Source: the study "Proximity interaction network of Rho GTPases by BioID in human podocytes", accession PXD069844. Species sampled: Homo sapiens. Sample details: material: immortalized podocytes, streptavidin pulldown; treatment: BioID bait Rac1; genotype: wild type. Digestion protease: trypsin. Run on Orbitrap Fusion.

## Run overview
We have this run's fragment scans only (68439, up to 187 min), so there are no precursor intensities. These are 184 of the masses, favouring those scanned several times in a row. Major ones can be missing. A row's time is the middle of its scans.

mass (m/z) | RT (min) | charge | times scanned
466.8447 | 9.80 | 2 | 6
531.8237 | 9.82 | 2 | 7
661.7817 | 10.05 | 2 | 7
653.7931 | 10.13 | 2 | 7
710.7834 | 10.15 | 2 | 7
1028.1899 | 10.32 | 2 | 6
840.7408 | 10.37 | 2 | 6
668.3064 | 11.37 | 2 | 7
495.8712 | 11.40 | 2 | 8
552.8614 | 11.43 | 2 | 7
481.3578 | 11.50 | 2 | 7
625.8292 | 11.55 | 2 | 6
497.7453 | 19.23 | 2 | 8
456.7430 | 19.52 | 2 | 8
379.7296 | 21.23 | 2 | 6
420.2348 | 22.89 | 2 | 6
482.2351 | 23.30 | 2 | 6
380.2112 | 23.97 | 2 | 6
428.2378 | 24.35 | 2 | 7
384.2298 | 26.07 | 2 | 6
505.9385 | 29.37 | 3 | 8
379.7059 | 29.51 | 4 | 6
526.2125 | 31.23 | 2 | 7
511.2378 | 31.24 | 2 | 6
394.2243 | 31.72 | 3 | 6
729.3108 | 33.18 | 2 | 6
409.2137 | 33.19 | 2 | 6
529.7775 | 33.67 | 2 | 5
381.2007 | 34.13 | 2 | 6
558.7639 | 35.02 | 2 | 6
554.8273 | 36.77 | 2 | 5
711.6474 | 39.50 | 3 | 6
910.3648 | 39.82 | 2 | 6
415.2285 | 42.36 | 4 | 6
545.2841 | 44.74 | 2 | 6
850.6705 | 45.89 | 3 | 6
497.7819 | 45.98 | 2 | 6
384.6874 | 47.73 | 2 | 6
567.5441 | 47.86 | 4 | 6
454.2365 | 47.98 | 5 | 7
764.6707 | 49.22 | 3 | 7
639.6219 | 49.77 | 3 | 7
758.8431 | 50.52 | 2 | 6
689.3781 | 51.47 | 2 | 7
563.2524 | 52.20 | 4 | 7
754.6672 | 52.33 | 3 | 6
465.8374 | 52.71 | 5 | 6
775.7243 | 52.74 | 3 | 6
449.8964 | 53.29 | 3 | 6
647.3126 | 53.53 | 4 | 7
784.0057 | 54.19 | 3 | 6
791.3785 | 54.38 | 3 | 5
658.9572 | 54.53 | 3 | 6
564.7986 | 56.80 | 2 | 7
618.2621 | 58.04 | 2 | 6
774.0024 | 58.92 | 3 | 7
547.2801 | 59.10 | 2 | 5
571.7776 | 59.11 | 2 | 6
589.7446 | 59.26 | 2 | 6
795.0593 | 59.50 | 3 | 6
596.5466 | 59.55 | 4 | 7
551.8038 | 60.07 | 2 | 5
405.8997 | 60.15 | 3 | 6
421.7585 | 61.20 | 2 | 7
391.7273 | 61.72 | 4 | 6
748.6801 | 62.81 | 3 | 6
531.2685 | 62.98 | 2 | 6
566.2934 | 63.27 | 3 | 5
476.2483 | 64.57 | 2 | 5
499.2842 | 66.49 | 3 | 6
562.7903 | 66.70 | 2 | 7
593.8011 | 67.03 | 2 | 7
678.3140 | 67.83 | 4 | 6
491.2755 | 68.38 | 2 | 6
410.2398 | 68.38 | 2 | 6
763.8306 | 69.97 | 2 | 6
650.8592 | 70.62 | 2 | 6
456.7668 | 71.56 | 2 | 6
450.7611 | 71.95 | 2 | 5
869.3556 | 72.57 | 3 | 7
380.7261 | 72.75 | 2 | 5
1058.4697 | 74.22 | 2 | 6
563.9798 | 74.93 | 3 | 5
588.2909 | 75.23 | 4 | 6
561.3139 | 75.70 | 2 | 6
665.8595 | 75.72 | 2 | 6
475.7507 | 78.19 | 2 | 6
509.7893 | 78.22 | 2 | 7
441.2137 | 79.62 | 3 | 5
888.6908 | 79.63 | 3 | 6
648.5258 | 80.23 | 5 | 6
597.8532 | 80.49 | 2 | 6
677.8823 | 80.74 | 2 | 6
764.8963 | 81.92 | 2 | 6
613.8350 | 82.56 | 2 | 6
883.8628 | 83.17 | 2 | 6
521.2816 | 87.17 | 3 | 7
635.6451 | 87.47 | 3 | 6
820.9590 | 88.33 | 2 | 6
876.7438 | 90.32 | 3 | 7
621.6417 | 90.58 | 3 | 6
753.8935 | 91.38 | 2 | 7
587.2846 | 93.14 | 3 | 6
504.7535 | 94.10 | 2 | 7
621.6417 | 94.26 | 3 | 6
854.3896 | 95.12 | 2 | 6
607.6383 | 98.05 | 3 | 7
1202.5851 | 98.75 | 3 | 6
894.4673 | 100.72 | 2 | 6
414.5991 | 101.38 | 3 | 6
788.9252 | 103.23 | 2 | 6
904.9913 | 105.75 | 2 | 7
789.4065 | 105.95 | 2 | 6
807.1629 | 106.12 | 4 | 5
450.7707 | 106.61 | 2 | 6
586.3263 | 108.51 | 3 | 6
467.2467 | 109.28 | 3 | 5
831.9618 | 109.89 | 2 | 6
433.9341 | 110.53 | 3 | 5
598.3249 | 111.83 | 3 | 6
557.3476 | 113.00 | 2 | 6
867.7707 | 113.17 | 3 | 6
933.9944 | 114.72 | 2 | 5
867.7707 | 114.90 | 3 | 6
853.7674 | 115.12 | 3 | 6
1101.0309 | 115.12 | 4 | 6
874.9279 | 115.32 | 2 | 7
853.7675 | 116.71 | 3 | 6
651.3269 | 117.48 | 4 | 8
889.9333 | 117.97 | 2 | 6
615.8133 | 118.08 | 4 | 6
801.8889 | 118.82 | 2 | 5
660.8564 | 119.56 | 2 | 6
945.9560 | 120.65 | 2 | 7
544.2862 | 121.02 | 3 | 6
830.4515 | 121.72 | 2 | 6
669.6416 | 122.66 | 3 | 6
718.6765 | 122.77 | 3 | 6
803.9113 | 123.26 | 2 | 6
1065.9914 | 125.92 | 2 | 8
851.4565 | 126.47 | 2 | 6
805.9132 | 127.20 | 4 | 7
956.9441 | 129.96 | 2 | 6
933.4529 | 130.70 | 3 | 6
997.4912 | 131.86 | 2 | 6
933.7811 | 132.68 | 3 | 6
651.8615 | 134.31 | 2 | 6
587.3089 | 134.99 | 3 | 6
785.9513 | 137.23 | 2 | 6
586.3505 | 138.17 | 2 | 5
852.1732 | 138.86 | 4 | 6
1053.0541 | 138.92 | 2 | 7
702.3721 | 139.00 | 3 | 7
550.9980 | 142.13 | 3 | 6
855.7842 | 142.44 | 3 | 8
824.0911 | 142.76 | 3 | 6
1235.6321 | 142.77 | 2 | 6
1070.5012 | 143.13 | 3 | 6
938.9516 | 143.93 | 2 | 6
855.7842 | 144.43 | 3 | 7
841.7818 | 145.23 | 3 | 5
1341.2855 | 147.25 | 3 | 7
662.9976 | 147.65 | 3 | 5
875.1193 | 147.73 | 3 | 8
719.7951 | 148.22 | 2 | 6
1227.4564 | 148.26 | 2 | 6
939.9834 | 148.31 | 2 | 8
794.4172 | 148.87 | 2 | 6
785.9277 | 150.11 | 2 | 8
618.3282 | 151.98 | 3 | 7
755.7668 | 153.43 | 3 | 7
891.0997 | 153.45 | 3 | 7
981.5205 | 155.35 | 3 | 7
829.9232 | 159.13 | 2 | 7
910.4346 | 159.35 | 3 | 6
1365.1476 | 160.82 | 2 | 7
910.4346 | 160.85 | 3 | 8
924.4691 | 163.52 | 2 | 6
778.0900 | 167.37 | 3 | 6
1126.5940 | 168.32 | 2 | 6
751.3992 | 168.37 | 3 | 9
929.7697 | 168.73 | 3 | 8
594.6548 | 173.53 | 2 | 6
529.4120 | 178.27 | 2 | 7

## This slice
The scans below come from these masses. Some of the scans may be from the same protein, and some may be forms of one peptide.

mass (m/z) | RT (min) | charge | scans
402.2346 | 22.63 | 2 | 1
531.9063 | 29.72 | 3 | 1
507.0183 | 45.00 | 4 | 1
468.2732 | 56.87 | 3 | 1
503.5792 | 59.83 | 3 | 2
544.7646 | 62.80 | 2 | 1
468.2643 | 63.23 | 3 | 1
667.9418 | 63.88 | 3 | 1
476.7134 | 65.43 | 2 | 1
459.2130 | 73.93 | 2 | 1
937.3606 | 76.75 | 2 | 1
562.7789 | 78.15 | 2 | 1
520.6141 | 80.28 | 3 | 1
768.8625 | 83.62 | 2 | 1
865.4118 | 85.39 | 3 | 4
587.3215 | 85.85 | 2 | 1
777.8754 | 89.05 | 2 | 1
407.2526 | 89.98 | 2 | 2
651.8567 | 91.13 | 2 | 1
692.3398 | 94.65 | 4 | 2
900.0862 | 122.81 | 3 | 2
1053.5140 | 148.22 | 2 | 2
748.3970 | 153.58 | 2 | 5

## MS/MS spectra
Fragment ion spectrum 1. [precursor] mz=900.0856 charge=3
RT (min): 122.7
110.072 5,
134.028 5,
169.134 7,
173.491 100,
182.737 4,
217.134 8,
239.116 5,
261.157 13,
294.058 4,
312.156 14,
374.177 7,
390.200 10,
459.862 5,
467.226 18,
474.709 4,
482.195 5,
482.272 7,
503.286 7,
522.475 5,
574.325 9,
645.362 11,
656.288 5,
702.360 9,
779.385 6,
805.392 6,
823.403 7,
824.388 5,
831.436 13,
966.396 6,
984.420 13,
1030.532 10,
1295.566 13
Candidate peptides:
1. HTEVPTGTC[Carboxymethyl]PVDPFEAQWAALENK	99%
Fragment assignments: 261.157 = y2 | 390.200 = y3 | 503.286 = y4 | 574.325 = y5 | 645.362 = y6 | 831.436 = y7 | 1030.532 = y9 | 702.360 = y12^2+ | 239.116 = b2 | 467.226 = b4 | 823.403 = b8 | 984.420 = b9 | 1295.566 = b12 | 805.392 = b8-H2O | 966.396 = b9-H2O | 312.156 = internal PVD | 110.072 = imm H

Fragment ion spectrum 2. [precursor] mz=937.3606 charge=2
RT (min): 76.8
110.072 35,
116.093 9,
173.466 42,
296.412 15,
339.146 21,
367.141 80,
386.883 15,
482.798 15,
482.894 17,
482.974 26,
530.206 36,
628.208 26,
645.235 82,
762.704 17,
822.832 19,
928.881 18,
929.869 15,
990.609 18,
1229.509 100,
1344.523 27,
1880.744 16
Candidate peptides:
1. [Formyl]-SNHYDPEEDEEYYR	30%
2. S[Formyl]NHYDPEEDEEYYR	5%
3. something unlisted	65%
The peaks do not settle the modification site.
Fragment assignments (first sequence): 1229.509 = y9 | 822.832 = y12^2+ | 367.141 = b3 | 530.206 = b4 | 645.235 = b5 | 628.208 = b5-NH3 | 339.146 = a3 | 110.072 = imm H

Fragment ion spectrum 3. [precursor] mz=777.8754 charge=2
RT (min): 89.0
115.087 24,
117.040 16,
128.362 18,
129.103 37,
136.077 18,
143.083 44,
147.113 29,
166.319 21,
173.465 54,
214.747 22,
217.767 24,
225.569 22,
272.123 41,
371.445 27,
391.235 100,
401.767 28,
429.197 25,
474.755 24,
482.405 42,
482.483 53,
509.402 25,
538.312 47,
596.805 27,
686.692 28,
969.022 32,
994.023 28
Candidate peptides:
1. AAEETTSNNVFPFK	90%
Fragment assignments: 147.113 = y1 | 391.235 = y3 | 538.312 = y4 | 143.083 = b2 | 272.123 = b3 | 129.103 = y1-H2O | 115.087 = a2

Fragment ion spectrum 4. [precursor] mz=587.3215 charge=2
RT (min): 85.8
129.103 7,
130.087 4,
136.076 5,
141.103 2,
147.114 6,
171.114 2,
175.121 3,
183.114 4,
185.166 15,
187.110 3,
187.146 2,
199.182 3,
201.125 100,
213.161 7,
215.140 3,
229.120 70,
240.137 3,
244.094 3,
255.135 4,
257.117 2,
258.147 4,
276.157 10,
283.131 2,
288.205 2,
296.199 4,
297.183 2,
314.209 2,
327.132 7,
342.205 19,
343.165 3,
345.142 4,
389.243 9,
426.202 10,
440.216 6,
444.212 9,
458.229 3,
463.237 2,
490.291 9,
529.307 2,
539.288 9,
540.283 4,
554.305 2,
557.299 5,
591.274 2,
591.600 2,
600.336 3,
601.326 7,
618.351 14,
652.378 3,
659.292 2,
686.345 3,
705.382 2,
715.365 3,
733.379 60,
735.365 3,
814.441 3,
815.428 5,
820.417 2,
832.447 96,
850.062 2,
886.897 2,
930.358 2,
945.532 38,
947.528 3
Candidate peptides:
1. DLIVDQTIEK	50%
2. DLLVDQTIEK	50%
These differ only by I and L, which have the same mass.
Fragment assignments (first sequence): 147.114 = y1 | 276.157 = y2 | 389.243 = y3 | 490.291 = y4 | 618.351 = y5 | 733.379 = y6 | 832.447 = y7 | 945.532 = y8 | 229.120 = b2 | 342.205 = b3 | 129.103 = y1-H2O | 130.087 = y1-NH3 | 258.147 = y2-H2O | 600.336 = y5-H2O | 601.326 = y5-NH3 | 715.365 = y6-H2O | 814.441 = y7-H2O | 815.428 = y7-NH3 | 201.125 = a2 | 314.209 = a3 | 185.166 = internal IV-CO | 187.146 = internal TI-CO | 213.161 = internal IV | 215.140 = internal TI | 244.094 = internal DQ | 327.132 = internal DQT-H2O | 343.165 = internal VDQ | 345.142 = internal DQT | 444.212 = internal VDQT | 458.229 = internal DQTI

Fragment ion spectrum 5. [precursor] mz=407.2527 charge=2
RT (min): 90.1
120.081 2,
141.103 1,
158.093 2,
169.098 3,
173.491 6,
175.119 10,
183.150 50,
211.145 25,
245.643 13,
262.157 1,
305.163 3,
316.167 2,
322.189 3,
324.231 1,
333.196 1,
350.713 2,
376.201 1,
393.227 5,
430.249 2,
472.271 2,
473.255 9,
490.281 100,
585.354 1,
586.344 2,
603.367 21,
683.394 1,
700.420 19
Candidate peptides:
1. LPLPAFR	99%
Fragment assignments: 175.119 = y1 | 322.189 = y2 | 393.227 = y3 | 490.281 = y4 | 245.643 = y4^2+ | 603.367 = y5 | 700.420 = y6 | 350.713 = y6^2+ | 211.145 = b2 | 324.231 = b3 | 158.093 = y1-NH3 | 305.163 = y2-NH3 | 376.201 = y3-NH3 | 472.271 = y4-H2O | 473.255 = y4-NH3 | 586.344 = y5-NH3 | 683.394 = y6-NH3 | 183.150 = a2 | 141.103 = internal PA-CO | 169.098 = internal PA | 316.167 = internal PAF | 120.081 = imm F

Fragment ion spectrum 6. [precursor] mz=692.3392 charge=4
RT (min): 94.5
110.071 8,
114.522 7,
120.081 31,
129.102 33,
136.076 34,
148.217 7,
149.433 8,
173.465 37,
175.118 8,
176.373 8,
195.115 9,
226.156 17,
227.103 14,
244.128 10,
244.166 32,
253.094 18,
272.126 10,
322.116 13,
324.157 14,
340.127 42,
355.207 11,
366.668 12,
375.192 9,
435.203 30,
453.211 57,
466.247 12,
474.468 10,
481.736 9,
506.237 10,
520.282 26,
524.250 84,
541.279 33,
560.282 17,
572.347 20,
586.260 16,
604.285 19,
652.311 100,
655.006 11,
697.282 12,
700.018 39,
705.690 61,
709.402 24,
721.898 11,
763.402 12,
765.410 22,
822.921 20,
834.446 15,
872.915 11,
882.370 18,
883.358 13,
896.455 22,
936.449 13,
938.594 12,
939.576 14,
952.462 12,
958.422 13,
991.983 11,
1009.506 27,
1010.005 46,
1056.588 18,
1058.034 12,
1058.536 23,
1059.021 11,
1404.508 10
Candidate peptides:
1. [Formyl]-SHSLAQPPEFDSGVETFSIHAEKPK	85%
2. something unlisted	15%
Fragment assignments: 244.166 = y2 | 572.347 = y5 | 709.402 = y6 | 355.207 = y6^2+ | 1056.588 = y9 | 721.898 = y13^2+ | 765.410 = y14^2+ | 822.921 = y15^2+ | 896.455 = y16^2+ | 1009.506 = y18^2+ | 1058.034 = y19^2+ | 705.690 = y19^3+ | 253.094 = b2 | 340.127 = b3 | 453.211 = b4 | 524.250 = b5 | 652.311 = b6 | 375.192 = b7^2+ | 129.102 = y1-H2O | 226.156 = y2-H2O | 520.282 = y9-NH3^2+ | 952.462 = y17-NH3^2+ | 322.116 = b3-H2O | 435.203 = b4-H2O | 506.237 = b5-H2O | 366.668 = b7-NH3^2+ | 958.422 = b9-NH3 | 195.115 = internal PP | 227.103 = internal PE | 324.157 = internal PPE | 466.247 = internal HAEK | 586.260 = internal PPEFD | 110.071 = imm H | 120.081 = imm F | 1010.005 = y18^2+ iso1 | 1058.536 = y19^2+ iso1

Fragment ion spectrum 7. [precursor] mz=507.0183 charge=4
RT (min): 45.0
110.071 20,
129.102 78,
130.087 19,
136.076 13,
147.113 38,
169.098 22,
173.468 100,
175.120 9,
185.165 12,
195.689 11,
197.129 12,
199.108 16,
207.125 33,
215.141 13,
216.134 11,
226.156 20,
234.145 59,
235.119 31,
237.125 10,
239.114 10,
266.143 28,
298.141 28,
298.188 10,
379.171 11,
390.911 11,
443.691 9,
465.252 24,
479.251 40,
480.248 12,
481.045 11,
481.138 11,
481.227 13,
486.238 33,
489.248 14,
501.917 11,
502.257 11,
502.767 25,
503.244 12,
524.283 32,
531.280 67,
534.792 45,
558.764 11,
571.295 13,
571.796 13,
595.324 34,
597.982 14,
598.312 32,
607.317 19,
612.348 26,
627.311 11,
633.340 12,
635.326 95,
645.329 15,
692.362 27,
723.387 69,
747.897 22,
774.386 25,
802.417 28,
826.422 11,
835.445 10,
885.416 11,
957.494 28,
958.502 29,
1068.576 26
Candidate peptides:
1. [Formyl]-LRPEAQPHPSAGPKPAESK	85%
2. something unlisted	15%
Fragment assignments: 147.113 = y1 | 234.145 = y2 | 531.280 = y5 | 266.143 = y5^2+ | 1068.576 = y11 | 534.792 = y11^2+ | 298.188 = b2 | 524.283 = b4 | 595.324 = b5 | 723.387 = b6 | 957.494 = b8 | 479.251 = b8^2+ | 571.295 = b10^2+ | 635.326 = b12^2+ | 747.897 = b14^2+ | 597.982 = b17^3+ | 129.102 = y1-H2O | 130.087 = y1-NH3 | 216.134 = y2-H2O | 802.417 = b7-H2O | 502.767 = prec-NH3^4+ | 169.098 = internal PA | 207.125 = internal PH-CO | 226.156 = internal PK | 235.119 = internal PH | 298.141 = internal PEA | 110.071 = imm H | 571.796 = b10^2+ iso1 | 958.502 = b8 iso1

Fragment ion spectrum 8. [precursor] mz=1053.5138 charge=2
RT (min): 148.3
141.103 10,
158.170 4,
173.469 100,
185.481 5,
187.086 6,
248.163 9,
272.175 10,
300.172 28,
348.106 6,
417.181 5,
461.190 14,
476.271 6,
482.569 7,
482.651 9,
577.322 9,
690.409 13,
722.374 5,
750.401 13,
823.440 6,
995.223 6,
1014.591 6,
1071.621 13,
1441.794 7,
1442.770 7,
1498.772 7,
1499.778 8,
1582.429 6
Candidate peptides:
1. IWC[Carboxymethyl]FGPDGTGPNILTDITK	99%
Fragment assignments: 248.163 = y2 | 476.271 = y4 | 577.322 = y5 | 690.409 = y6 | 1014.591 = y9 | 1071.621 = y10 | 1498.772 = y15 | 823.440 = y16^2+ | 300.172 = b2 | 461.190 = b3 | 272.175 = a2 | 417.181 = internal FGPD | 1499.778 = y15 iso1

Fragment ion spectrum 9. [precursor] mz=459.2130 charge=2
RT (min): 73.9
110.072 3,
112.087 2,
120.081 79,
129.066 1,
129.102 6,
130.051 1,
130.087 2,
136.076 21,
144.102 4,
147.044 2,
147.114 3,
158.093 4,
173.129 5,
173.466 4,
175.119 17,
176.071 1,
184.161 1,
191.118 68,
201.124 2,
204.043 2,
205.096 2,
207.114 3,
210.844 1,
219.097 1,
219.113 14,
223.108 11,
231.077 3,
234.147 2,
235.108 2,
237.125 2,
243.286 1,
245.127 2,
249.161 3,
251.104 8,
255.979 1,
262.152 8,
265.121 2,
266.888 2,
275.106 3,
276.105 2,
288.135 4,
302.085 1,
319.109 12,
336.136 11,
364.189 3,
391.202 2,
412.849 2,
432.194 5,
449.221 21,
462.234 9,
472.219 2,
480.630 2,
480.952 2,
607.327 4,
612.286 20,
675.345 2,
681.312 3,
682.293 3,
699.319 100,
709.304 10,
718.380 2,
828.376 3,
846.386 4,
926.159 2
Candidate peptides:
1. AFSYIC[Carboxymethyl]R	99%
Fragment assignments: 175.119 = y1 | 336.136 = y2 | 449.221 = y3 | 612.286 = y4 | 699.319 = y5 | 846.386 = y6 | 219.113 = b2 | 158.093 = y1-NH3 | 319.109 = y2-NH3 | 432.194 = y3-NH3 | 681.312 = y5-H2O | 682.293 = y5-NH3 | 828.376 = y6-H2O | 288.135 = b3-H2O | 191.118 = a2 | 207.114 = internal FS-CO | 223.108 = internal SY-CO | 235.108 = internal FS | 251.104 = internal SY | 275.106 = internal IC[Carboxymethyl] | 364.189 = internal SYI | 112.087 = imm R-NH3 | 120.081 = imm F | 136.076 = imm Y

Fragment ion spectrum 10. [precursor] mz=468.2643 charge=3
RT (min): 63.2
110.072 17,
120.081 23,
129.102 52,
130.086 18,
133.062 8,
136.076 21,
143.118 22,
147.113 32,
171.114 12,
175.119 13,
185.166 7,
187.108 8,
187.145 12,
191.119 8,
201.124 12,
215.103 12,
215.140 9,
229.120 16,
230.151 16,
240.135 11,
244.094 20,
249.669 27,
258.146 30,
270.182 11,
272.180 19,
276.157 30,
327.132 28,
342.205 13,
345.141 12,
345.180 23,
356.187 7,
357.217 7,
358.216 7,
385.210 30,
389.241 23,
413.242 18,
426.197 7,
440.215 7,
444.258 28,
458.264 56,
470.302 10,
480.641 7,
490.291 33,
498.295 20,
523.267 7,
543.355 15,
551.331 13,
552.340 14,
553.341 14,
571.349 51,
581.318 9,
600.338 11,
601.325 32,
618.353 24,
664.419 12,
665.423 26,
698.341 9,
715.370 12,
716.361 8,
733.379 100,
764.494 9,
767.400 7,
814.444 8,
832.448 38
Candidate peptides:
1. TKDLIVDQTIEK	50%
2. TKDLLVDQTIEK	50%
These differ only by I and L, which have the same mass.
Fragment assignments (first sequence): 147.113 = y1 | 276.157 = y2 | 389.241 = y3 | 490.291 = y4 | 618.353 = y5 | 733.379 = y6 | 832.448 = y7 | 230.151 = b2 | 345.180 = b3 | 458.264 = b4 | 571.349 = b5 | 129.102 = y1-H2O | 130.086 = y1-NH3 | 258.146 = y2-H2O | 600.338 = y5-H2O | 601.325 = y5-NH3 | 715.370 = y6-H2O | 716.361 = y6-NH3 | 814.444 = y7-H2O | 553.341 = b5-H2O | 543.355 = a5 | 187.108 = internal VD-CO | 187.145 = internal TI-CO | 201.124 = internal DL-CO | 215.103 = internal VD | 215.140 = internal TI | 229.120 = internal DL | 244.094 = internal DQ | 327.132 = internal DQT-H2O | 342.205 = internal DLI | 345.141 = internal DQT | 357.217 = internal KDL | 470.302 = internal KDLI

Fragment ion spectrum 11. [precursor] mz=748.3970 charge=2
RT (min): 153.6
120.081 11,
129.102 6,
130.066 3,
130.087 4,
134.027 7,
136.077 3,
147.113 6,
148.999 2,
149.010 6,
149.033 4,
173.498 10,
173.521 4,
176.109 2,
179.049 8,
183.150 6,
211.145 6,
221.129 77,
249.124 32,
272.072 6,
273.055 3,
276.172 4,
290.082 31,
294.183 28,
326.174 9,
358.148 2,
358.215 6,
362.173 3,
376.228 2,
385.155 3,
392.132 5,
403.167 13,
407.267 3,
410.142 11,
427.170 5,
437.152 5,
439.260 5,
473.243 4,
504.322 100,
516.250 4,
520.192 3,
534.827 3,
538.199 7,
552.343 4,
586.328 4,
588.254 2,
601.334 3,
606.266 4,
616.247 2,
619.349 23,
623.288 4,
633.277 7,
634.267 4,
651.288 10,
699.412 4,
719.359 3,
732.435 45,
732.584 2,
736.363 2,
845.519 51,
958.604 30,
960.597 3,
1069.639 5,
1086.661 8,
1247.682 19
Candidate peptides:
1. TFC[Carboxymethyl]QLILDPIFK	99%
Fragment assignments: 147.113 = y1 | 294.183 = y2 | 407.267 = y3 | 504.322 = y4 | 619.349 = y5 | 732.435 = y6 | 845.519 = y7 | 958.604 = y8 | 1086.661 = y9 | 1247.682 = y10 | 249.124 = b2 | 410.142 = b3 | 538.199 = b4 | 651.288 = b5 | 129.102 = y1-H2O | 130.087 = y1-NH3 | 276.172 = y2-H2O | 601.334 = y5-H2O | 1069.639 = y9-NH3 | 534.827 = y9-H2O^2+ | 392.132 = b3-H2O | 520.192 = b4-H2O | 633.277 = b5-H2O | 634.267 = b5-NH3 | 221.129 = a2 | 623.288 = a5 | 183.150 = internal PI-CO | 211.145 = internal PI | 290.082 = internal C[Carboxymethyl]Q | 326.174 = internal LDP | 358.215 = internal PIF | 403.167 = internal C[Carboxymethyl]QL | 437.152 = internal FC[Carboxymethyl]Q | 439.260 = internal ILDP | 473.243 = internal DPIF | 516.250 = internal C[Carboxymethyl]QLI | 120.081 = imm F

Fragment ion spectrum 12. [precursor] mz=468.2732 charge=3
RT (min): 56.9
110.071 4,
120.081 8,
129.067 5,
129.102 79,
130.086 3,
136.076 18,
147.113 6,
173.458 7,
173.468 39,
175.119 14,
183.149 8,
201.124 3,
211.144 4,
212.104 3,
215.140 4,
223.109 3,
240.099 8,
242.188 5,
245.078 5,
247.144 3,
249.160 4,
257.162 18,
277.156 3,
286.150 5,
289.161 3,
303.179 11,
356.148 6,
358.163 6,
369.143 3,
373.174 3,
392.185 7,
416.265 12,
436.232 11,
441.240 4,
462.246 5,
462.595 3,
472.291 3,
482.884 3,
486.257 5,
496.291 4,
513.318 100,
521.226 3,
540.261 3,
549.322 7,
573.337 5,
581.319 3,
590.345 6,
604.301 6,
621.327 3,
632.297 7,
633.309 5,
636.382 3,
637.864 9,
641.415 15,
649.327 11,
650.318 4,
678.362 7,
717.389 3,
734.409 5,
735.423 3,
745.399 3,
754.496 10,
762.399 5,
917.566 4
Candidate peptides:
1. KEDLYLKPIQR	99%
Fragment assignments: 175.119 = y1 | 303.179 = y2 | 416.265 = y3 | 513.318 = y4 | 257.162 = y4^2+ | 641.415 = y5 | 754.496 = y6 | 917.566 = y7 | 573.337 = y9^2+ | 637.864 = y10^2+ | 373.174 = b3 | 486.257 = b4 | 649.327 = b5 | 762.399 = b6 | 286.150 = y2-NH3 | 496.291 = y4-NH3 | 356.148 = b3-NH3 | 632.297 = b5-NH3 | 621.327 = a5 | 734.409 = a6 | 462.595 = prec-NH3^3+ | 183.149 = internal PI-CO | 211.144 = internal PI | 242.188 = internal LK | 245.078 = internal ED | 249.160 = internal LY-CO | 277.156 = internal LY | 358.163 = internal EDL | 392.185 = internal DLY | 521.226 = internal EDLY | 136.076 = imm Y

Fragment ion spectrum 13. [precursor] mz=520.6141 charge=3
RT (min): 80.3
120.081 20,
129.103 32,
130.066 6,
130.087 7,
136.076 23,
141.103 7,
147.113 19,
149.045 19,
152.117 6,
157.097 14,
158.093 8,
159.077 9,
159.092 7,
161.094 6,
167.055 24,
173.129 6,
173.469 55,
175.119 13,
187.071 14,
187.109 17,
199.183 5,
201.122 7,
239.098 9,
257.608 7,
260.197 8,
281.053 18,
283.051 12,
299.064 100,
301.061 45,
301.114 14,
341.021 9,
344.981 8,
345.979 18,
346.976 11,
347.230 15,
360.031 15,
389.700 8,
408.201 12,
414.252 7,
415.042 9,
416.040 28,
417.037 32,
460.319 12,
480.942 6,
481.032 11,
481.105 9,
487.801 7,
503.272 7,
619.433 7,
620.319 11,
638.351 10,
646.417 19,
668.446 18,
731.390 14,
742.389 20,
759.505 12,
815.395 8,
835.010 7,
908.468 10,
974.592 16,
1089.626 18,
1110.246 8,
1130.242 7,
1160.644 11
Candidate peptides:
1. VGENADSQIK[Carboxymethyl]LSIK	75%
2. something unlisted	25%
Fragment assignments: 147.113 = y1 | 260.197 = y2 | 347.230 = y3 | 460.319 = y4 | 646.417 = y5 | 759.505 = y6 | 974.592 = y8 | 487.801 = y8^2+ | 1089.626 = y9 | 1160.644 = y10 | 157.097 = b2 | 130.087 = y1-NH3 | 129.103 = a2

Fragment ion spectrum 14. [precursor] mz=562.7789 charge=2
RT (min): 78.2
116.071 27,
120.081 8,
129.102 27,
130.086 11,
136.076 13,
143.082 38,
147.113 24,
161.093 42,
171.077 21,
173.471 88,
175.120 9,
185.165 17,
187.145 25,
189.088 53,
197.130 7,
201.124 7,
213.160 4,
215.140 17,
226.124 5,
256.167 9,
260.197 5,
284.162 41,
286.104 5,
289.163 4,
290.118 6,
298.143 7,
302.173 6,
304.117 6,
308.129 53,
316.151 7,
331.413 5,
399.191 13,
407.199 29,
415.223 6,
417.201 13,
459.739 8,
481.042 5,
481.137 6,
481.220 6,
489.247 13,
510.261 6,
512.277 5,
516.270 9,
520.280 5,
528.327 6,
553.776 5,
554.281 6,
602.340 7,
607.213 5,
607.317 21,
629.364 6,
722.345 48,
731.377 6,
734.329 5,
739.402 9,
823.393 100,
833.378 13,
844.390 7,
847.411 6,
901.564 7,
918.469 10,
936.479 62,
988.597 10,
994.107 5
Candidate peptides:
1. STLTDSLVC[Carboxymethyl]K	99%
Fragment assignments: 147.113 = y1 | 308.129 = y2 | 407.199 = y3 | 520.280 = y4 | 607.317 = y5 | 722.345 = y6 | 823.393 = y7 | 936.479 = y8 | 189.088 = b2 | 302.173 = b3 | 129.102 = y1-H2O | 130.086 = y1-NH3 | 290.118 = y2-H2O | 918.469 = y8-H2O | 459.739 = y8-H2O^2+ | 510.261 = y9-H2O^2+ | 171.077 = b2-H2O | 284.162 = b3-H2O | 161.093 = a2 | 553.776 = prec-H2O^2+ | 185.165 = internal LV-CO | 187.145 = internal TL-CO | 197.130 = internal TL-H2O | 201.124 = internal SL | 213.160 = internal LV | 215.140 = internal TL | 286.104 = internal TDS-H2O | 298.143 = internal DSL-H2O | 304.117 = internal TDS | 316.151 = internal DSL | 415.223 = internal DSLV | 417.201 = internal LTDS | 554.281 = prec-H2O^2+ iso1

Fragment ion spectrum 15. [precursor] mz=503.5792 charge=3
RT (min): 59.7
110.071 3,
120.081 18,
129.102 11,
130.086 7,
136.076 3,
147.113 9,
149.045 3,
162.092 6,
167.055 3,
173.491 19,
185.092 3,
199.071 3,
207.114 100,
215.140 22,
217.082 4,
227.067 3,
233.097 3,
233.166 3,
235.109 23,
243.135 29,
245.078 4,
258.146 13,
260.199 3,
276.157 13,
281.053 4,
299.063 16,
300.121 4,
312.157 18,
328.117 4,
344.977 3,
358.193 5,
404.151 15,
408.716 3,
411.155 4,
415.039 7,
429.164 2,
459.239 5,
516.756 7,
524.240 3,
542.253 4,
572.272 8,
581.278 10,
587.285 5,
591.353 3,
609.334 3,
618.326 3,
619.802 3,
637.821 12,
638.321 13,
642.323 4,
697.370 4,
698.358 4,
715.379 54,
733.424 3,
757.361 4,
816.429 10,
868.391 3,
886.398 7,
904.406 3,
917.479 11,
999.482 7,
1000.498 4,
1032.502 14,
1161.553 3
Candidate peptides:
1. SFLEDTTPARDEK	99%
Fragment assignments: 147.113 = y1 | 276.157 = y2 | 618.326 = y5 | 715.379 = y6 | 358.193 = y6^2+ | 816.429 = y7 | 408.716 = y7^2+ | 917.479 = y8 | 459.239 = y8^2+ | 1032.502 = y9 | 516.756 = y9^2+ | 1161.553 = y10 | 581.278 = y10^2+ | 637.821 = y11^2+ | 235.109 = b2 | 129.102 = y1-H2O | 130.086 = y1-NH3 | 258.146 = y2-H2O | 697.370 = y6-H2O | 698.358 = y6-NH3 | 572.272 = y10-H2O^2+ | 207.114 = a2 | 199.071 = internal DT-H2O | 215.140 = internal LE-CO | 217.082 = internal DT | 227.067 = internal ED-H2O | 243.135 = internal LE | 245.078 = internal ED | 120.081 = imm F | 638.321 = y11^2+ iso1

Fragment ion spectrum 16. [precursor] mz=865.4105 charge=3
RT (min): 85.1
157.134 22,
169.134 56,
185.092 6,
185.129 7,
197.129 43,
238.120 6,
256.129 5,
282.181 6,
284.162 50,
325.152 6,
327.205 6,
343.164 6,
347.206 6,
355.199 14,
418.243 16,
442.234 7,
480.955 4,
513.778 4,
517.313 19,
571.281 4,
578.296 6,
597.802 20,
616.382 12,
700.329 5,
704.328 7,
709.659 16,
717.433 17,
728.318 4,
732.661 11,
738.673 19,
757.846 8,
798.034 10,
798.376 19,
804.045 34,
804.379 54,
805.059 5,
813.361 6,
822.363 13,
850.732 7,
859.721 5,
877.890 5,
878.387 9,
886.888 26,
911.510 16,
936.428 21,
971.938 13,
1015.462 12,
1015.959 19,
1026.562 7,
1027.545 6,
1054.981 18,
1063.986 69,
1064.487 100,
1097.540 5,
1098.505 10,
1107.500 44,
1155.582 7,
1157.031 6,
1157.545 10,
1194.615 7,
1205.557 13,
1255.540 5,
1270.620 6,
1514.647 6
Candidate peptides:
1. AIPVSPSAVEEDEDEDGHTVVATAR	99%
Fragment assignments: 347.206 = y3 | 418.243 = y4 | 517.313 = y5 | 616.382 = y6 | 717.433 = y7 | 911.510 = y9 | 513.778 = y10^2+ | 1155.582 = y11 | 578.296 = y11^2+ | 1270.620 = y12 | 700.329 = y13^2+ | 757.846 = y14^2+ | 822.363 = y15^2+ | 886.888 = y16^2+ | 936.428 = y17^2+ | 971.938 = y18^2+ | 1015.462 = y19^2+ | 1063.986 = y20^2+ | 1107.500 = y21^2+ | 1157.031 = y22^2+ | 1205.557 = y23^2+ | 804.045 = y23^3+ | 185.129 = b2 | 282.181 = b3 | 813.361 = y15-H2O^2+ | 877.890 = y16-H2O^2+ | 1054.981 = y20-H2O^2+ | 1098.505 = y21-H2O^2+ | 157.134 = a2 | 169.134 = internal PV-CO | 185.092 = internal SP | 197.129 = internal PV | 238.120 = internal PSA-H2O | 256.129 = internal PSA | 284.162 = internal PVS | 343.164 = internal SPSA | 355.199 = internal PSAV | 804.379 = y23^3+ iso1 | 878.387 = y16-H2O^2+ iso1 | 1015.959 = y19^2+ iso1 | 1064.487 = y20^2+ iso1

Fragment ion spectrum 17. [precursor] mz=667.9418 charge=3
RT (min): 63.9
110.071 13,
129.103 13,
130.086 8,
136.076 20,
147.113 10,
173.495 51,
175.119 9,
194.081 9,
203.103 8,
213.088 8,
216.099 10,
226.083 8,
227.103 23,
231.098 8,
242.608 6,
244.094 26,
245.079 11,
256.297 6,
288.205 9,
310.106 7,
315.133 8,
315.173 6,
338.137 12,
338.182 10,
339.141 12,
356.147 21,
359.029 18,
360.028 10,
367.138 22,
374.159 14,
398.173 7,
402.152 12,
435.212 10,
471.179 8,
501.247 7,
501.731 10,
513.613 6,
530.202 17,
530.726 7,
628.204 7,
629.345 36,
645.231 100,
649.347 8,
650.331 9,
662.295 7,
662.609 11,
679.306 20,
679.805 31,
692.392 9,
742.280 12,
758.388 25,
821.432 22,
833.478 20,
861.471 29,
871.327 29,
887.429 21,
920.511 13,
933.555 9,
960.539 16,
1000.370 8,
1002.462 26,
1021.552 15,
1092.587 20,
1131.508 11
Candidate peptides:
1. [Formyl]-SNHYDPEEDEEYYRK	80%
2. S[Formyl]NHYDPEEDEEYYRK	5%
3. something unlisted	15%
The peaks do not settle the modification site.
Fragment assignments (first sequence): 147.113 = y1 | 629.345 = y4 | 315.173 = y4^2+ | 758.388 = y5 | 887.429 = y6 | 1002.462 = y7 | 501.731 = y7^2+ | 1131.508 = y8 | 679.306 = y10^2+ | 367.138 = b3 | 530.202 = b4 | 645.231 = b5 | 742.280 = b6 | 871.327 = b7 | 1000.370 = b8 | 129.103 = y1-H2O | 130.086 = y1-NH3 | 435.212 = y6-H2O^2+ | 628.204 = b5-NH3 | 339.141 = a3 | 213.088 = internal DP | 227.103 = internal PE | 245.079 = internal ED | 338.137 = internal PEE-H2O | 356.147 = internal PEE | 110.071 = imm H | 136.076 = imm Y | 679.805 = y10^2+ iso1

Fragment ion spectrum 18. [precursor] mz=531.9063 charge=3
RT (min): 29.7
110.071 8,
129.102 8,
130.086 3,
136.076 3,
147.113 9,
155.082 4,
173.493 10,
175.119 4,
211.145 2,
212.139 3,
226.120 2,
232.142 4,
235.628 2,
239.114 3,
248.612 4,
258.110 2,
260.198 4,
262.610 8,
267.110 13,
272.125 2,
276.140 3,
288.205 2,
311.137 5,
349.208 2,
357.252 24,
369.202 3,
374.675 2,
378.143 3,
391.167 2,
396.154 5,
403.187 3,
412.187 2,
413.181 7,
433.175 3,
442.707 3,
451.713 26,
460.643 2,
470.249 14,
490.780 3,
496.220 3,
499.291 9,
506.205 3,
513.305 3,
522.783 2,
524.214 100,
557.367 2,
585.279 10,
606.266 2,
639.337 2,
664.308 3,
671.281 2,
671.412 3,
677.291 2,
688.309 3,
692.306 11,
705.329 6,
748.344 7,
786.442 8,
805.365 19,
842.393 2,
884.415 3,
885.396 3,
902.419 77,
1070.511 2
Candidate peptides:
1. HEEQPAPGYDTHGR	99%
Fragment assignments: 175.119 = y1 | 232.142 = y2 | 369.202 = y3 | 470.249 = y4 | 235.628 = y4^2+ | 585.279 = y5 | 748.344 = y6 | 374.675 = y6^2+ | 805.365 = y7 | 403.187 = y7^2+ | 902.419 = y8 | 451.713 = y8^2+ | 1070.511 = y10 | 664.308 = y12^2+ | 267.110 = b2 | 396.154 = b3 | 524.214 = b4 | 262.610 = b4^2+ | 311.137 = b5^2+ | 692.306 = b6 | 884.415 = y8-H2O | 885.396 = y8-NH3 | 442.707 = y8-H2O^2+ | 378.143 = b3-H2O | 506.205 = b4-H2O | 496.220 = b9-H2O^2+ | 239.114 = a2 | 155.082 = internal PG | 226.120 = internal QP | 258.110 = internal EQ | 433.175 = internal PGYD | 671.281 = internal PGYDTH | 110.071 = imm H | 136.076 = imm Y
Further peaks fit a co-eluting peptide: M[Oxidation]KDNTVPLK, charge 2, m/z 531.29; its peaks: 147.113 = y1 | 260.198 = y2 | 276.140 = b2 | 357.252 = y3 | 391.167 = b3 | 557.367 = y5 | 671.412 = y6 | 705.329 = b6 | 786.442 = y7

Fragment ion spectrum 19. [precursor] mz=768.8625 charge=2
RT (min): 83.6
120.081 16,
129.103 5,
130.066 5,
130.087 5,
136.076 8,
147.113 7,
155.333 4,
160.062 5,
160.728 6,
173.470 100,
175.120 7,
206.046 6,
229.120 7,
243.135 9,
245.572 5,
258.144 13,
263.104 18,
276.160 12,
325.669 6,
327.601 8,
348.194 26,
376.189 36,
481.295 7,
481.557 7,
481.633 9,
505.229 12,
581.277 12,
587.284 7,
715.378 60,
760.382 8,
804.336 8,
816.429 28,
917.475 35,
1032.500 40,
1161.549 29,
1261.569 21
Relative to scan 15, the neutral mass is about 27.99 Da heavier. Shared peaks include scan 15's y1, y2, y6, y7, y8, y9, y10 and y10^2+. Moved by the same mass: that scan's b2 to 263.104.
Candidate peptides:
1. [Formyl]-SFLEDTTPARDEK	80%
2. S[Formyl]FLEDTTPARDEK	5%
The peaks do not settle the modification site.
Fragment assignments (first sequence): 147.113 = y1 | 276.160 = y2 | 715.378 = y6 | 816.429 = y7 | 917.475 = y8 | 1032.500 = y9 | 1161.549 = y10 | 581.277 = y10^2+ | 263.104 = b2 | 376.189 = b3 | 505.229 = b4 | 1261.569 = b11 | 129.103 = y1-H2O | 130.087 = y1-NH3 | 258.144 = y2-H2O | 804.336 = b7-H2O | 348.194 = a3 | 243.135 = internal LE | 120.081 = imm F

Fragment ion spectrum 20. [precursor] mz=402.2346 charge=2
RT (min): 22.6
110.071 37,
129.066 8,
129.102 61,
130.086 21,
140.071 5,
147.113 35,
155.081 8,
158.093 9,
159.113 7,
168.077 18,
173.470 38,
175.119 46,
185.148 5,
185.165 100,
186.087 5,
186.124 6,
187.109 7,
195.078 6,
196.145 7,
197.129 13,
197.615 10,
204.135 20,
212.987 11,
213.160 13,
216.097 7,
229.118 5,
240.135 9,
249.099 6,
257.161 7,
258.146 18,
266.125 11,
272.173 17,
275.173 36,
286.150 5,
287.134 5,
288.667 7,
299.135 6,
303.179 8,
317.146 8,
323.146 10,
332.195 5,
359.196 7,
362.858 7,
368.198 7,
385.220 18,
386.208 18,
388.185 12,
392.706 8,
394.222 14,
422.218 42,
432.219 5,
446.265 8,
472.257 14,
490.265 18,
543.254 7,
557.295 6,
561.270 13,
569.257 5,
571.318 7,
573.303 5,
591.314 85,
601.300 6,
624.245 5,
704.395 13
Candidate peptides:
1. VITSQAGK	99%
Fragment assignments: 147.113 = y1 | 204.135 = y2 | 275.173 = y3 | 490.265 = y5 | 591.314 = y6 | 704.395 = y7 | 213.160 = b2 | 129.102 = y1-H2O | 130.086 = y1-NH3 | 186.124 = y2-H2O | 187.109 = y2-NH3 | 257.161 = y3-H2O | 258.146 = y3-NH3 | 385.220 = y4-H2O | 386.208 = y4-NH3 | 472.257 = y5-H2O | 573.303 = y6-H2O | 185.165 = a2 | 129.066 = internal AG | 216.097 = internal SQ | 287.134 = internal SQA | 299.135 = internal TSQ-H2O | 317.146 = internal TSQ | 388.185 = internal TSQA

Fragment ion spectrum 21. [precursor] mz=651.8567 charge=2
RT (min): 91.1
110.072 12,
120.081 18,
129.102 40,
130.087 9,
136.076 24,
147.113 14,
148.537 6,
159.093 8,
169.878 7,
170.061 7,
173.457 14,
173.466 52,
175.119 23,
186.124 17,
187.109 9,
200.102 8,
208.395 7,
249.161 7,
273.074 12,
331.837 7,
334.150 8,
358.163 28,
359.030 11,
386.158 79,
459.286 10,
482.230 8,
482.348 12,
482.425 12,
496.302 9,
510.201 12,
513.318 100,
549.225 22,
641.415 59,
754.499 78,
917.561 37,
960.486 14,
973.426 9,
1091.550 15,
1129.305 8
Against scan 12, the neutral mass is about 100.10 Da lighter. The peaks in common include scan 12's y1, y4, y5, y6 and y7. Shifted by that mass: scan 12's b3 to 273.074 (b2 here), b4 to 386.158 (b3 here), b5 to 549.225 (b4 here).
Candidate peptides:
1. [Formyl]-EDLYLKPIQR	90%
Fragment assignments: 175.119 = y1 | 513.318 = y4 | 641.415 = y5 | 754.499 = y6 | 917.561 = y7 | 459.286 = y7^2+ | 273.074 = b2 | 386.158 = b3 | 549.225 = b4 | 358.163 = a3 | 136.076 = imm Y

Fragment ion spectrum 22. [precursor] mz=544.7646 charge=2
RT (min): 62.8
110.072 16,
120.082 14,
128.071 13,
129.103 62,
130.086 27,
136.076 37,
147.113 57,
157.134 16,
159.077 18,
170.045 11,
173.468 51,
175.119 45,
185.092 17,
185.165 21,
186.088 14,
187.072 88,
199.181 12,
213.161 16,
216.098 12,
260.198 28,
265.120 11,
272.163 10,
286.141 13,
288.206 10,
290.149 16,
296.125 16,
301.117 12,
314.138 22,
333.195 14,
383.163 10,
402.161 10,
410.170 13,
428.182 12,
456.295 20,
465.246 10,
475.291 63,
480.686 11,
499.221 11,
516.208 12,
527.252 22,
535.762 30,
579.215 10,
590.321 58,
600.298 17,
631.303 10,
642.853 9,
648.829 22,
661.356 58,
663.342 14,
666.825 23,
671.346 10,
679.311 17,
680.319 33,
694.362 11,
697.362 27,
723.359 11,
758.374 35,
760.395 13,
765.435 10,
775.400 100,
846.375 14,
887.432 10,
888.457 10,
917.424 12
Candidate peptides:
1. [Formyl]-VGENADSQIK	90%
Fragment assignments: 147.113 = y1 | 260.198 = y2 | 475.291 = y4 | 590.321 = y5 | 661.356 = y6 | 775.400 = y7 | 128.071 = b1 | 185.092 = b2 | 314.138 = b3 | 428.182 = b4 | 499.221 = b5 | 129.103 = y1-H2O | 130.086 = y1-NH3 | 758.374 = y7-NH3 | 887.432 = y8-NH3 | 296.125 = b3-H2O | 410.170 = b4-H2O | 286.141 = a3 | 535.762 = prec-H2O^2+ | 301.117 = internal GEN

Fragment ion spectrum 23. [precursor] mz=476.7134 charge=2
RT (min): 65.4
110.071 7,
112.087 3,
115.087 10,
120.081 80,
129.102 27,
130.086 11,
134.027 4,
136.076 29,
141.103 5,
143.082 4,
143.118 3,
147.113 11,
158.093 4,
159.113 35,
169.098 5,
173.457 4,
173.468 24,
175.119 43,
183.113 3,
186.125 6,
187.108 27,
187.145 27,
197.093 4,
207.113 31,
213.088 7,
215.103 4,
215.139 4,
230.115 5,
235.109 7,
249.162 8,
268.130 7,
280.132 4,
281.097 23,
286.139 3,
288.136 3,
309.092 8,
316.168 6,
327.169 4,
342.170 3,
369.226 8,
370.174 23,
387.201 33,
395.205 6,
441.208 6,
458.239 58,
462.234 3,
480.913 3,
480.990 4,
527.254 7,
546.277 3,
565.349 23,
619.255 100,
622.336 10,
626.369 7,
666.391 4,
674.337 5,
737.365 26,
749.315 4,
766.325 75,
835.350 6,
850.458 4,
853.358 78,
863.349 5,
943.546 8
Candidate peptides:
1. VSFC[Carboxymethyl]APDR	99%
Fragment assignments: 175.119 = y1 | 387.201 = y3 | 458.239 = y4 | 619.255 = y5 | 766.325 = y6 | 853.358 = y7 | 187.108 = b2 | 158.093 = y1-NH3 | 370.174 = y3-NH3 | 441.208 = y4-NH3 | 835.350 = y7-H2O | 169.098 = b2-H2O | 316.168 = b3-H2O | 159.113 = a2 | 207.113 = internal SF-CO | 213.088 = internal PD | 235.109 = internal SF | 281.097 = internal FC[Carboxymethyl]-CO | 309.092 = internal FC[Carboxymethyl] | 112.087 = imm R-NH3 | 120.081 = imm F

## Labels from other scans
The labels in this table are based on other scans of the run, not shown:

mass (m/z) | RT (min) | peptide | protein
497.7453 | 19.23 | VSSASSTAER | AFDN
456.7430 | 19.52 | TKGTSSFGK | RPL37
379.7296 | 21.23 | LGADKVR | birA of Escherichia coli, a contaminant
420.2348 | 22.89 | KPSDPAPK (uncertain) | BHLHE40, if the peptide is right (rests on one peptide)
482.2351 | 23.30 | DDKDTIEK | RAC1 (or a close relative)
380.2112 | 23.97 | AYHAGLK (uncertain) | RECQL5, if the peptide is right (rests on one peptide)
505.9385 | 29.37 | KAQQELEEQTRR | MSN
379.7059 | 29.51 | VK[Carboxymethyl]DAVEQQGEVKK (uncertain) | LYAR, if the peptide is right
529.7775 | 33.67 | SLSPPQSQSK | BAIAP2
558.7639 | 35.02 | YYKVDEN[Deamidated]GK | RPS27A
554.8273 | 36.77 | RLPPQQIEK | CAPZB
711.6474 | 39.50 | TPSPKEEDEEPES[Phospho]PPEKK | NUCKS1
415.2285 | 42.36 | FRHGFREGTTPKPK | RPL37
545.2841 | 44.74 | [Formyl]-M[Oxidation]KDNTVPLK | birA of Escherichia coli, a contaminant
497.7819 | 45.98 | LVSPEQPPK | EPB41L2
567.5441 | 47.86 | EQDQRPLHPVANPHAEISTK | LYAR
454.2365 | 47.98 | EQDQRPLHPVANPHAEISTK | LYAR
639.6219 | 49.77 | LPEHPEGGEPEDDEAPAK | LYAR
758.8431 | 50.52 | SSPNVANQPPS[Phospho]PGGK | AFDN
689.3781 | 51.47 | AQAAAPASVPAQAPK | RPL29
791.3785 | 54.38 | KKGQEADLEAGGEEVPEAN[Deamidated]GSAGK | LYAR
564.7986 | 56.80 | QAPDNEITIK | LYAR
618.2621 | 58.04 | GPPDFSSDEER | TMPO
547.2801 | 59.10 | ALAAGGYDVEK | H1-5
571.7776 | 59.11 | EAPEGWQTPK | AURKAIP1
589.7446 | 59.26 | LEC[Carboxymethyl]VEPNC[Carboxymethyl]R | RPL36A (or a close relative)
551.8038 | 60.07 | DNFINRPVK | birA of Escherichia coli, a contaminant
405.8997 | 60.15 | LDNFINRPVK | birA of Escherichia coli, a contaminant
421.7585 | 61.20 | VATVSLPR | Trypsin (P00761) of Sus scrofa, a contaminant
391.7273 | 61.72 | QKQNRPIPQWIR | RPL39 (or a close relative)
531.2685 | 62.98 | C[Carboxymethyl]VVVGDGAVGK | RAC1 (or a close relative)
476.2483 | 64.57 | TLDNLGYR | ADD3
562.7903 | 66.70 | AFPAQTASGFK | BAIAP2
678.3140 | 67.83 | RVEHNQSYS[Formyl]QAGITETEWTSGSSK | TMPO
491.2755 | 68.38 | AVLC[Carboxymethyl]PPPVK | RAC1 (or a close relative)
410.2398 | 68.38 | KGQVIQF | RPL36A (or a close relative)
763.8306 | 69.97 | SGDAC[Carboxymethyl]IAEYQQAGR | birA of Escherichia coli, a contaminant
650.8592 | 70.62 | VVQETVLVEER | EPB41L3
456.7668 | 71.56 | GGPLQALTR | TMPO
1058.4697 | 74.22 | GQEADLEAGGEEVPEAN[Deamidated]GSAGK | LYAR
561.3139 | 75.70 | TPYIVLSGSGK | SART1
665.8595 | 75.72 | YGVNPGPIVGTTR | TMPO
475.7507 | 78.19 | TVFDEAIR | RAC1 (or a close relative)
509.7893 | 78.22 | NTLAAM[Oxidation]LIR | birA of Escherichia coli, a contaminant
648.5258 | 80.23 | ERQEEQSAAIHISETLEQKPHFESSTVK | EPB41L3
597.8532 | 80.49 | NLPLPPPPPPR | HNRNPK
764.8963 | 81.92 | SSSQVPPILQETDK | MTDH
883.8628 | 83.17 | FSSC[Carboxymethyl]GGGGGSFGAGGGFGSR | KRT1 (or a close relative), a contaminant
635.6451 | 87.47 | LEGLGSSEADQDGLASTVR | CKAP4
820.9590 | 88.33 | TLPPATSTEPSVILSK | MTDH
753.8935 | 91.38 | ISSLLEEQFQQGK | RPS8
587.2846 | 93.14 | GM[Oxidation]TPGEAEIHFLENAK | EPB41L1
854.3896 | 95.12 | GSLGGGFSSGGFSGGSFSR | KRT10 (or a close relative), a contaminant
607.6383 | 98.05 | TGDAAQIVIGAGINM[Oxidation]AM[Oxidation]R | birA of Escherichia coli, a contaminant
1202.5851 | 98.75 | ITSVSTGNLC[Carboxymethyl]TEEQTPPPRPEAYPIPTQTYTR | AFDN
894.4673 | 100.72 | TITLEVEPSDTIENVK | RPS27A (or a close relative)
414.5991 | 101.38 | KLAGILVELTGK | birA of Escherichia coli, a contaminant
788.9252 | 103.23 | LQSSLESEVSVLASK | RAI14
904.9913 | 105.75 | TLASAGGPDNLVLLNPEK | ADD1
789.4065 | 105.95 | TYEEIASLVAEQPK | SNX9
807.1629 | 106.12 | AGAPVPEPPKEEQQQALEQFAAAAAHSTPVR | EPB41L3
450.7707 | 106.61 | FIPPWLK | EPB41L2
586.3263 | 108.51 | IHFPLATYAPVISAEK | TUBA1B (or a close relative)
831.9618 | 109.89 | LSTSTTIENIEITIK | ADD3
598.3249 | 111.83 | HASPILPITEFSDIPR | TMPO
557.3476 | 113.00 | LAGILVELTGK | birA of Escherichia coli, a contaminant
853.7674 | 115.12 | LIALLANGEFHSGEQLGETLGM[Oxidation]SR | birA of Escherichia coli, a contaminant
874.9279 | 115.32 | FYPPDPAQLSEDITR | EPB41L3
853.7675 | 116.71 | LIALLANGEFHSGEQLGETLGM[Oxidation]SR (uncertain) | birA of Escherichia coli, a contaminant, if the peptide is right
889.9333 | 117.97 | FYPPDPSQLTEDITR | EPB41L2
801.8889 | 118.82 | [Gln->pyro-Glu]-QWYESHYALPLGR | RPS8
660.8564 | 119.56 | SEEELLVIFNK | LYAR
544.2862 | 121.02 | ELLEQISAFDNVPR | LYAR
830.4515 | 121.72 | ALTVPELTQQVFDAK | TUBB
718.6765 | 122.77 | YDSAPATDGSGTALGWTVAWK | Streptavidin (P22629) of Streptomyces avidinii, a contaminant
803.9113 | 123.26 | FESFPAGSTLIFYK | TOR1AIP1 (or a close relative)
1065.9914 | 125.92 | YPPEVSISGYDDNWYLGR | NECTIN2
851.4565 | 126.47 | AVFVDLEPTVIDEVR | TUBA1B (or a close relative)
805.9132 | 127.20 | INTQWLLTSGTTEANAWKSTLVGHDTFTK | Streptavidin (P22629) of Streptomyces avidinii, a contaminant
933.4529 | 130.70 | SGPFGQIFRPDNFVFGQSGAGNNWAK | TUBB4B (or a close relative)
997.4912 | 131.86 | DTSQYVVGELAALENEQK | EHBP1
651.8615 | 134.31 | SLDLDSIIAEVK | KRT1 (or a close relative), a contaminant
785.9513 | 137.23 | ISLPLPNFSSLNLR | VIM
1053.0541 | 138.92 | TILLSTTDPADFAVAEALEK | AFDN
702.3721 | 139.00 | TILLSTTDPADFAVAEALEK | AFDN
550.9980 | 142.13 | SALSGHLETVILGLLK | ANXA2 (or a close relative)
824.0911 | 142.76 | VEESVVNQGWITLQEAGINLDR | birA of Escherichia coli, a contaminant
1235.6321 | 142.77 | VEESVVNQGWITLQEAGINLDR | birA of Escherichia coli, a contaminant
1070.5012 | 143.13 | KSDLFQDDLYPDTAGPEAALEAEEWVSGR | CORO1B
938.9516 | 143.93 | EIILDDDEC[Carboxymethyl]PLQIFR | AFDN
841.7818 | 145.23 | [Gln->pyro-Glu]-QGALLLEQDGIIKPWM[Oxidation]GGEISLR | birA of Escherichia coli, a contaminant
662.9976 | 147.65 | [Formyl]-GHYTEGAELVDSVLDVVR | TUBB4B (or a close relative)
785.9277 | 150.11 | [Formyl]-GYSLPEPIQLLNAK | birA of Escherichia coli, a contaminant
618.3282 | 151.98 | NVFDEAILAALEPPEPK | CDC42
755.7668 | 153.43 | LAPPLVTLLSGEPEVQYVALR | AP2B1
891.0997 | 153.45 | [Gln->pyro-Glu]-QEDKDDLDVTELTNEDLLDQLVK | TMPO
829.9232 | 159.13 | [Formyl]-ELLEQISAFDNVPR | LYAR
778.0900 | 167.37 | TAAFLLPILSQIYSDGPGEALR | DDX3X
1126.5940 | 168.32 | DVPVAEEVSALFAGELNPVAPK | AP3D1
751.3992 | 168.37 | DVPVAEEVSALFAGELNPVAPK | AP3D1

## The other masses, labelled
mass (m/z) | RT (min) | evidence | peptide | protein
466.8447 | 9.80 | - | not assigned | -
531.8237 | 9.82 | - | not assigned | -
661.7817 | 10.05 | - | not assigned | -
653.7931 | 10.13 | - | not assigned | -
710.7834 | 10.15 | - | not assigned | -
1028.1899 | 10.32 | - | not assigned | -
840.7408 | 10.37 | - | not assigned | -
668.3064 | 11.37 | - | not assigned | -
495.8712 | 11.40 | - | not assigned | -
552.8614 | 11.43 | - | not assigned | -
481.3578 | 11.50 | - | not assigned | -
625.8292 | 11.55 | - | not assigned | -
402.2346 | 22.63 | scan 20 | VITSQAGK | MEF2D
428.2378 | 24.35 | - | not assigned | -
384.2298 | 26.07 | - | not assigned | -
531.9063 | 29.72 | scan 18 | HEEQPAPGYDTHGR | TJP1
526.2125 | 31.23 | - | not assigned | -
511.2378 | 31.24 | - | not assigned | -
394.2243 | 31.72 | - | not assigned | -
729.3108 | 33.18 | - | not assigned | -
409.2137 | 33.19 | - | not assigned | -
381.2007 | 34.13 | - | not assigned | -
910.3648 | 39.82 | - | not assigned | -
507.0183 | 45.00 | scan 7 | [Formyl]-LRPEAQPHPSAGPKPAESK | TJP1
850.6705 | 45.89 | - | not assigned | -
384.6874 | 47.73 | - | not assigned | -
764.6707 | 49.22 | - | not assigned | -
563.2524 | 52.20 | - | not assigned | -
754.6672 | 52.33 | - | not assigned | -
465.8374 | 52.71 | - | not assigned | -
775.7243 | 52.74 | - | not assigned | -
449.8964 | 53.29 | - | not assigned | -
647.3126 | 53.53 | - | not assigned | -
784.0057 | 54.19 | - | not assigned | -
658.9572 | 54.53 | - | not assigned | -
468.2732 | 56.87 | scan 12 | KEDLYLKPIQR | EEF2
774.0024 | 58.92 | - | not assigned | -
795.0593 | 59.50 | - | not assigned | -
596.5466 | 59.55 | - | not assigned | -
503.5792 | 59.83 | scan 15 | SFLEDTTPARDEK | RABL6
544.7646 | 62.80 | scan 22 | [Formyl]-VGENADSQIK | H1-0
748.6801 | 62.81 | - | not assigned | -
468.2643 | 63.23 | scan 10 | TKDLIVDQTIEK (I or L uncertain) | NUMB (or a close relative)
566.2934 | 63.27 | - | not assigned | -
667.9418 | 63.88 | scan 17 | [Formyl]-SNHYDPEEDEEYYRK (site uncertain) | TJP1
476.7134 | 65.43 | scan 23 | VSFC[Carboxymethyl]APDR | NUMB (or a close relative)
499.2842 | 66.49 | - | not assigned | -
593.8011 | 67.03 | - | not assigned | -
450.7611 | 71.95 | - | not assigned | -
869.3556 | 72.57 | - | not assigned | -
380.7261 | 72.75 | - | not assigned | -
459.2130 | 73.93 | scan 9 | AFSYIC[Carboxymethyl]R | NUMB (or a close relative)
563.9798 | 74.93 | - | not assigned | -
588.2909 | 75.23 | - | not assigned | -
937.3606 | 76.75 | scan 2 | [Formyl]-SNHYDPEEDEEYYR (only a guess) | TJP1, if the peptide is right
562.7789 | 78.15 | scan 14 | STLTDSLVC[Carboxymethyl]K | EEF2
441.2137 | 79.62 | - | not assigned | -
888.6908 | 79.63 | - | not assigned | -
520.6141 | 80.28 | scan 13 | VGENADSQIK[Carboxymethyl]LSIK (uncertain) | H1-0, if the peptide is right
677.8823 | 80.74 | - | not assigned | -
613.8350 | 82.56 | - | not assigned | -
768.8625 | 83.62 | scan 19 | [Formyl]-SFLEDTTPARDEK (site uncertain) | RABL6
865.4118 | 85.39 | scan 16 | AIPVSPSAVEEDEDEDGHTVVATAR | TJP1
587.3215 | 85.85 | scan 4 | DLIVDQTIEK (I or L uncertain) | NUMB (or a close relative)
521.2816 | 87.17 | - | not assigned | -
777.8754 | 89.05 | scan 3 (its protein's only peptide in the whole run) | AAEETTSNNVFPFK | SH3BP2 (rests on one peptide)
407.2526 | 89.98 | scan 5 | LPLPAFR | RABL6
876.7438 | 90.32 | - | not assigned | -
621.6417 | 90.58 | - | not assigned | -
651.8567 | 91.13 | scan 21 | [Formyl]-EDLYLKPIQR | EEF2
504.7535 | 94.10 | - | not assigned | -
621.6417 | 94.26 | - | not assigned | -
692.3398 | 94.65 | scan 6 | [Formyl]-SHSLAQPPEFDSGVETFSIHAEKPK | TJP1
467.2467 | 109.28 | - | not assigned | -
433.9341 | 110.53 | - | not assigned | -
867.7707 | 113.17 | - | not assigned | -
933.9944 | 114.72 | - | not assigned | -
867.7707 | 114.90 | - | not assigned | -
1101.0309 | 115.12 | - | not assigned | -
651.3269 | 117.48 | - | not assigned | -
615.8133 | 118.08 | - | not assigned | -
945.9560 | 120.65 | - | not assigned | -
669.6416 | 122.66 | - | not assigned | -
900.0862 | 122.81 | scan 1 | HTEVPTGTC[Carboxymethyl]PVDPFEAQWAALENK | NUMB
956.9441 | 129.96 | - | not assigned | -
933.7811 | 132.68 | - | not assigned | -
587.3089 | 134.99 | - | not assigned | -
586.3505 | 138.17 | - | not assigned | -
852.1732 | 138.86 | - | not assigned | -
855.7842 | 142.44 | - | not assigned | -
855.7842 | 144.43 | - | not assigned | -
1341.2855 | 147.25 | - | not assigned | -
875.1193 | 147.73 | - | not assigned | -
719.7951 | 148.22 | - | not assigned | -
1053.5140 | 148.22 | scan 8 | IWC[Carboxymethyl]FGPDGTGPNILTDITK | EEF2
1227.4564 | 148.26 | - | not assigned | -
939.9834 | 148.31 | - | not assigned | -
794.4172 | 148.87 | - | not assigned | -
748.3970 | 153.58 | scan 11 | TFC[Carboxymethyl]QLILDPIFK | EEF2
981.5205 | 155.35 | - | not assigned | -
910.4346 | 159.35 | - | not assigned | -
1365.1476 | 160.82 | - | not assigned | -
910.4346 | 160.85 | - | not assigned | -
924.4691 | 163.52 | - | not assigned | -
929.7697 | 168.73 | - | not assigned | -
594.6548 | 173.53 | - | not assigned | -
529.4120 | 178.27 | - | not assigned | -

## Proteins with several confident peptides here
- Scans 1, 4, 9, 10 and 23: 5 peptides of Protein numb homolog (NUMB, P49757). These scans cover residues 102-121, 126-132 and 603-626 of its 651 residues. 4 of the peptides could also come from a close relative.
- Scans 5, 15 and 19: 2 peptides of Rab-like protein 6 (RABL6, Q3YEC7). These scans cover residues 402-414 and 614-620 of its 729 residues.
- Scans 6, 7, 16, 17 and 18: 5 peptides of Tight junction protein 1 (TJP1, Q07157). These scans cover residues 1157-1189, 1343-1357, 1577-1601 and 1613-1637 of its 1748 residues. Scan 2 may belong here too.
- Scans 8, 11, 12, 14 and 21: 5 peptides of Elongation factor 2 (EEF2, P13639). These scans cover residues 33-42, 288-299, 439-449 and 649-667 of its 858 residues.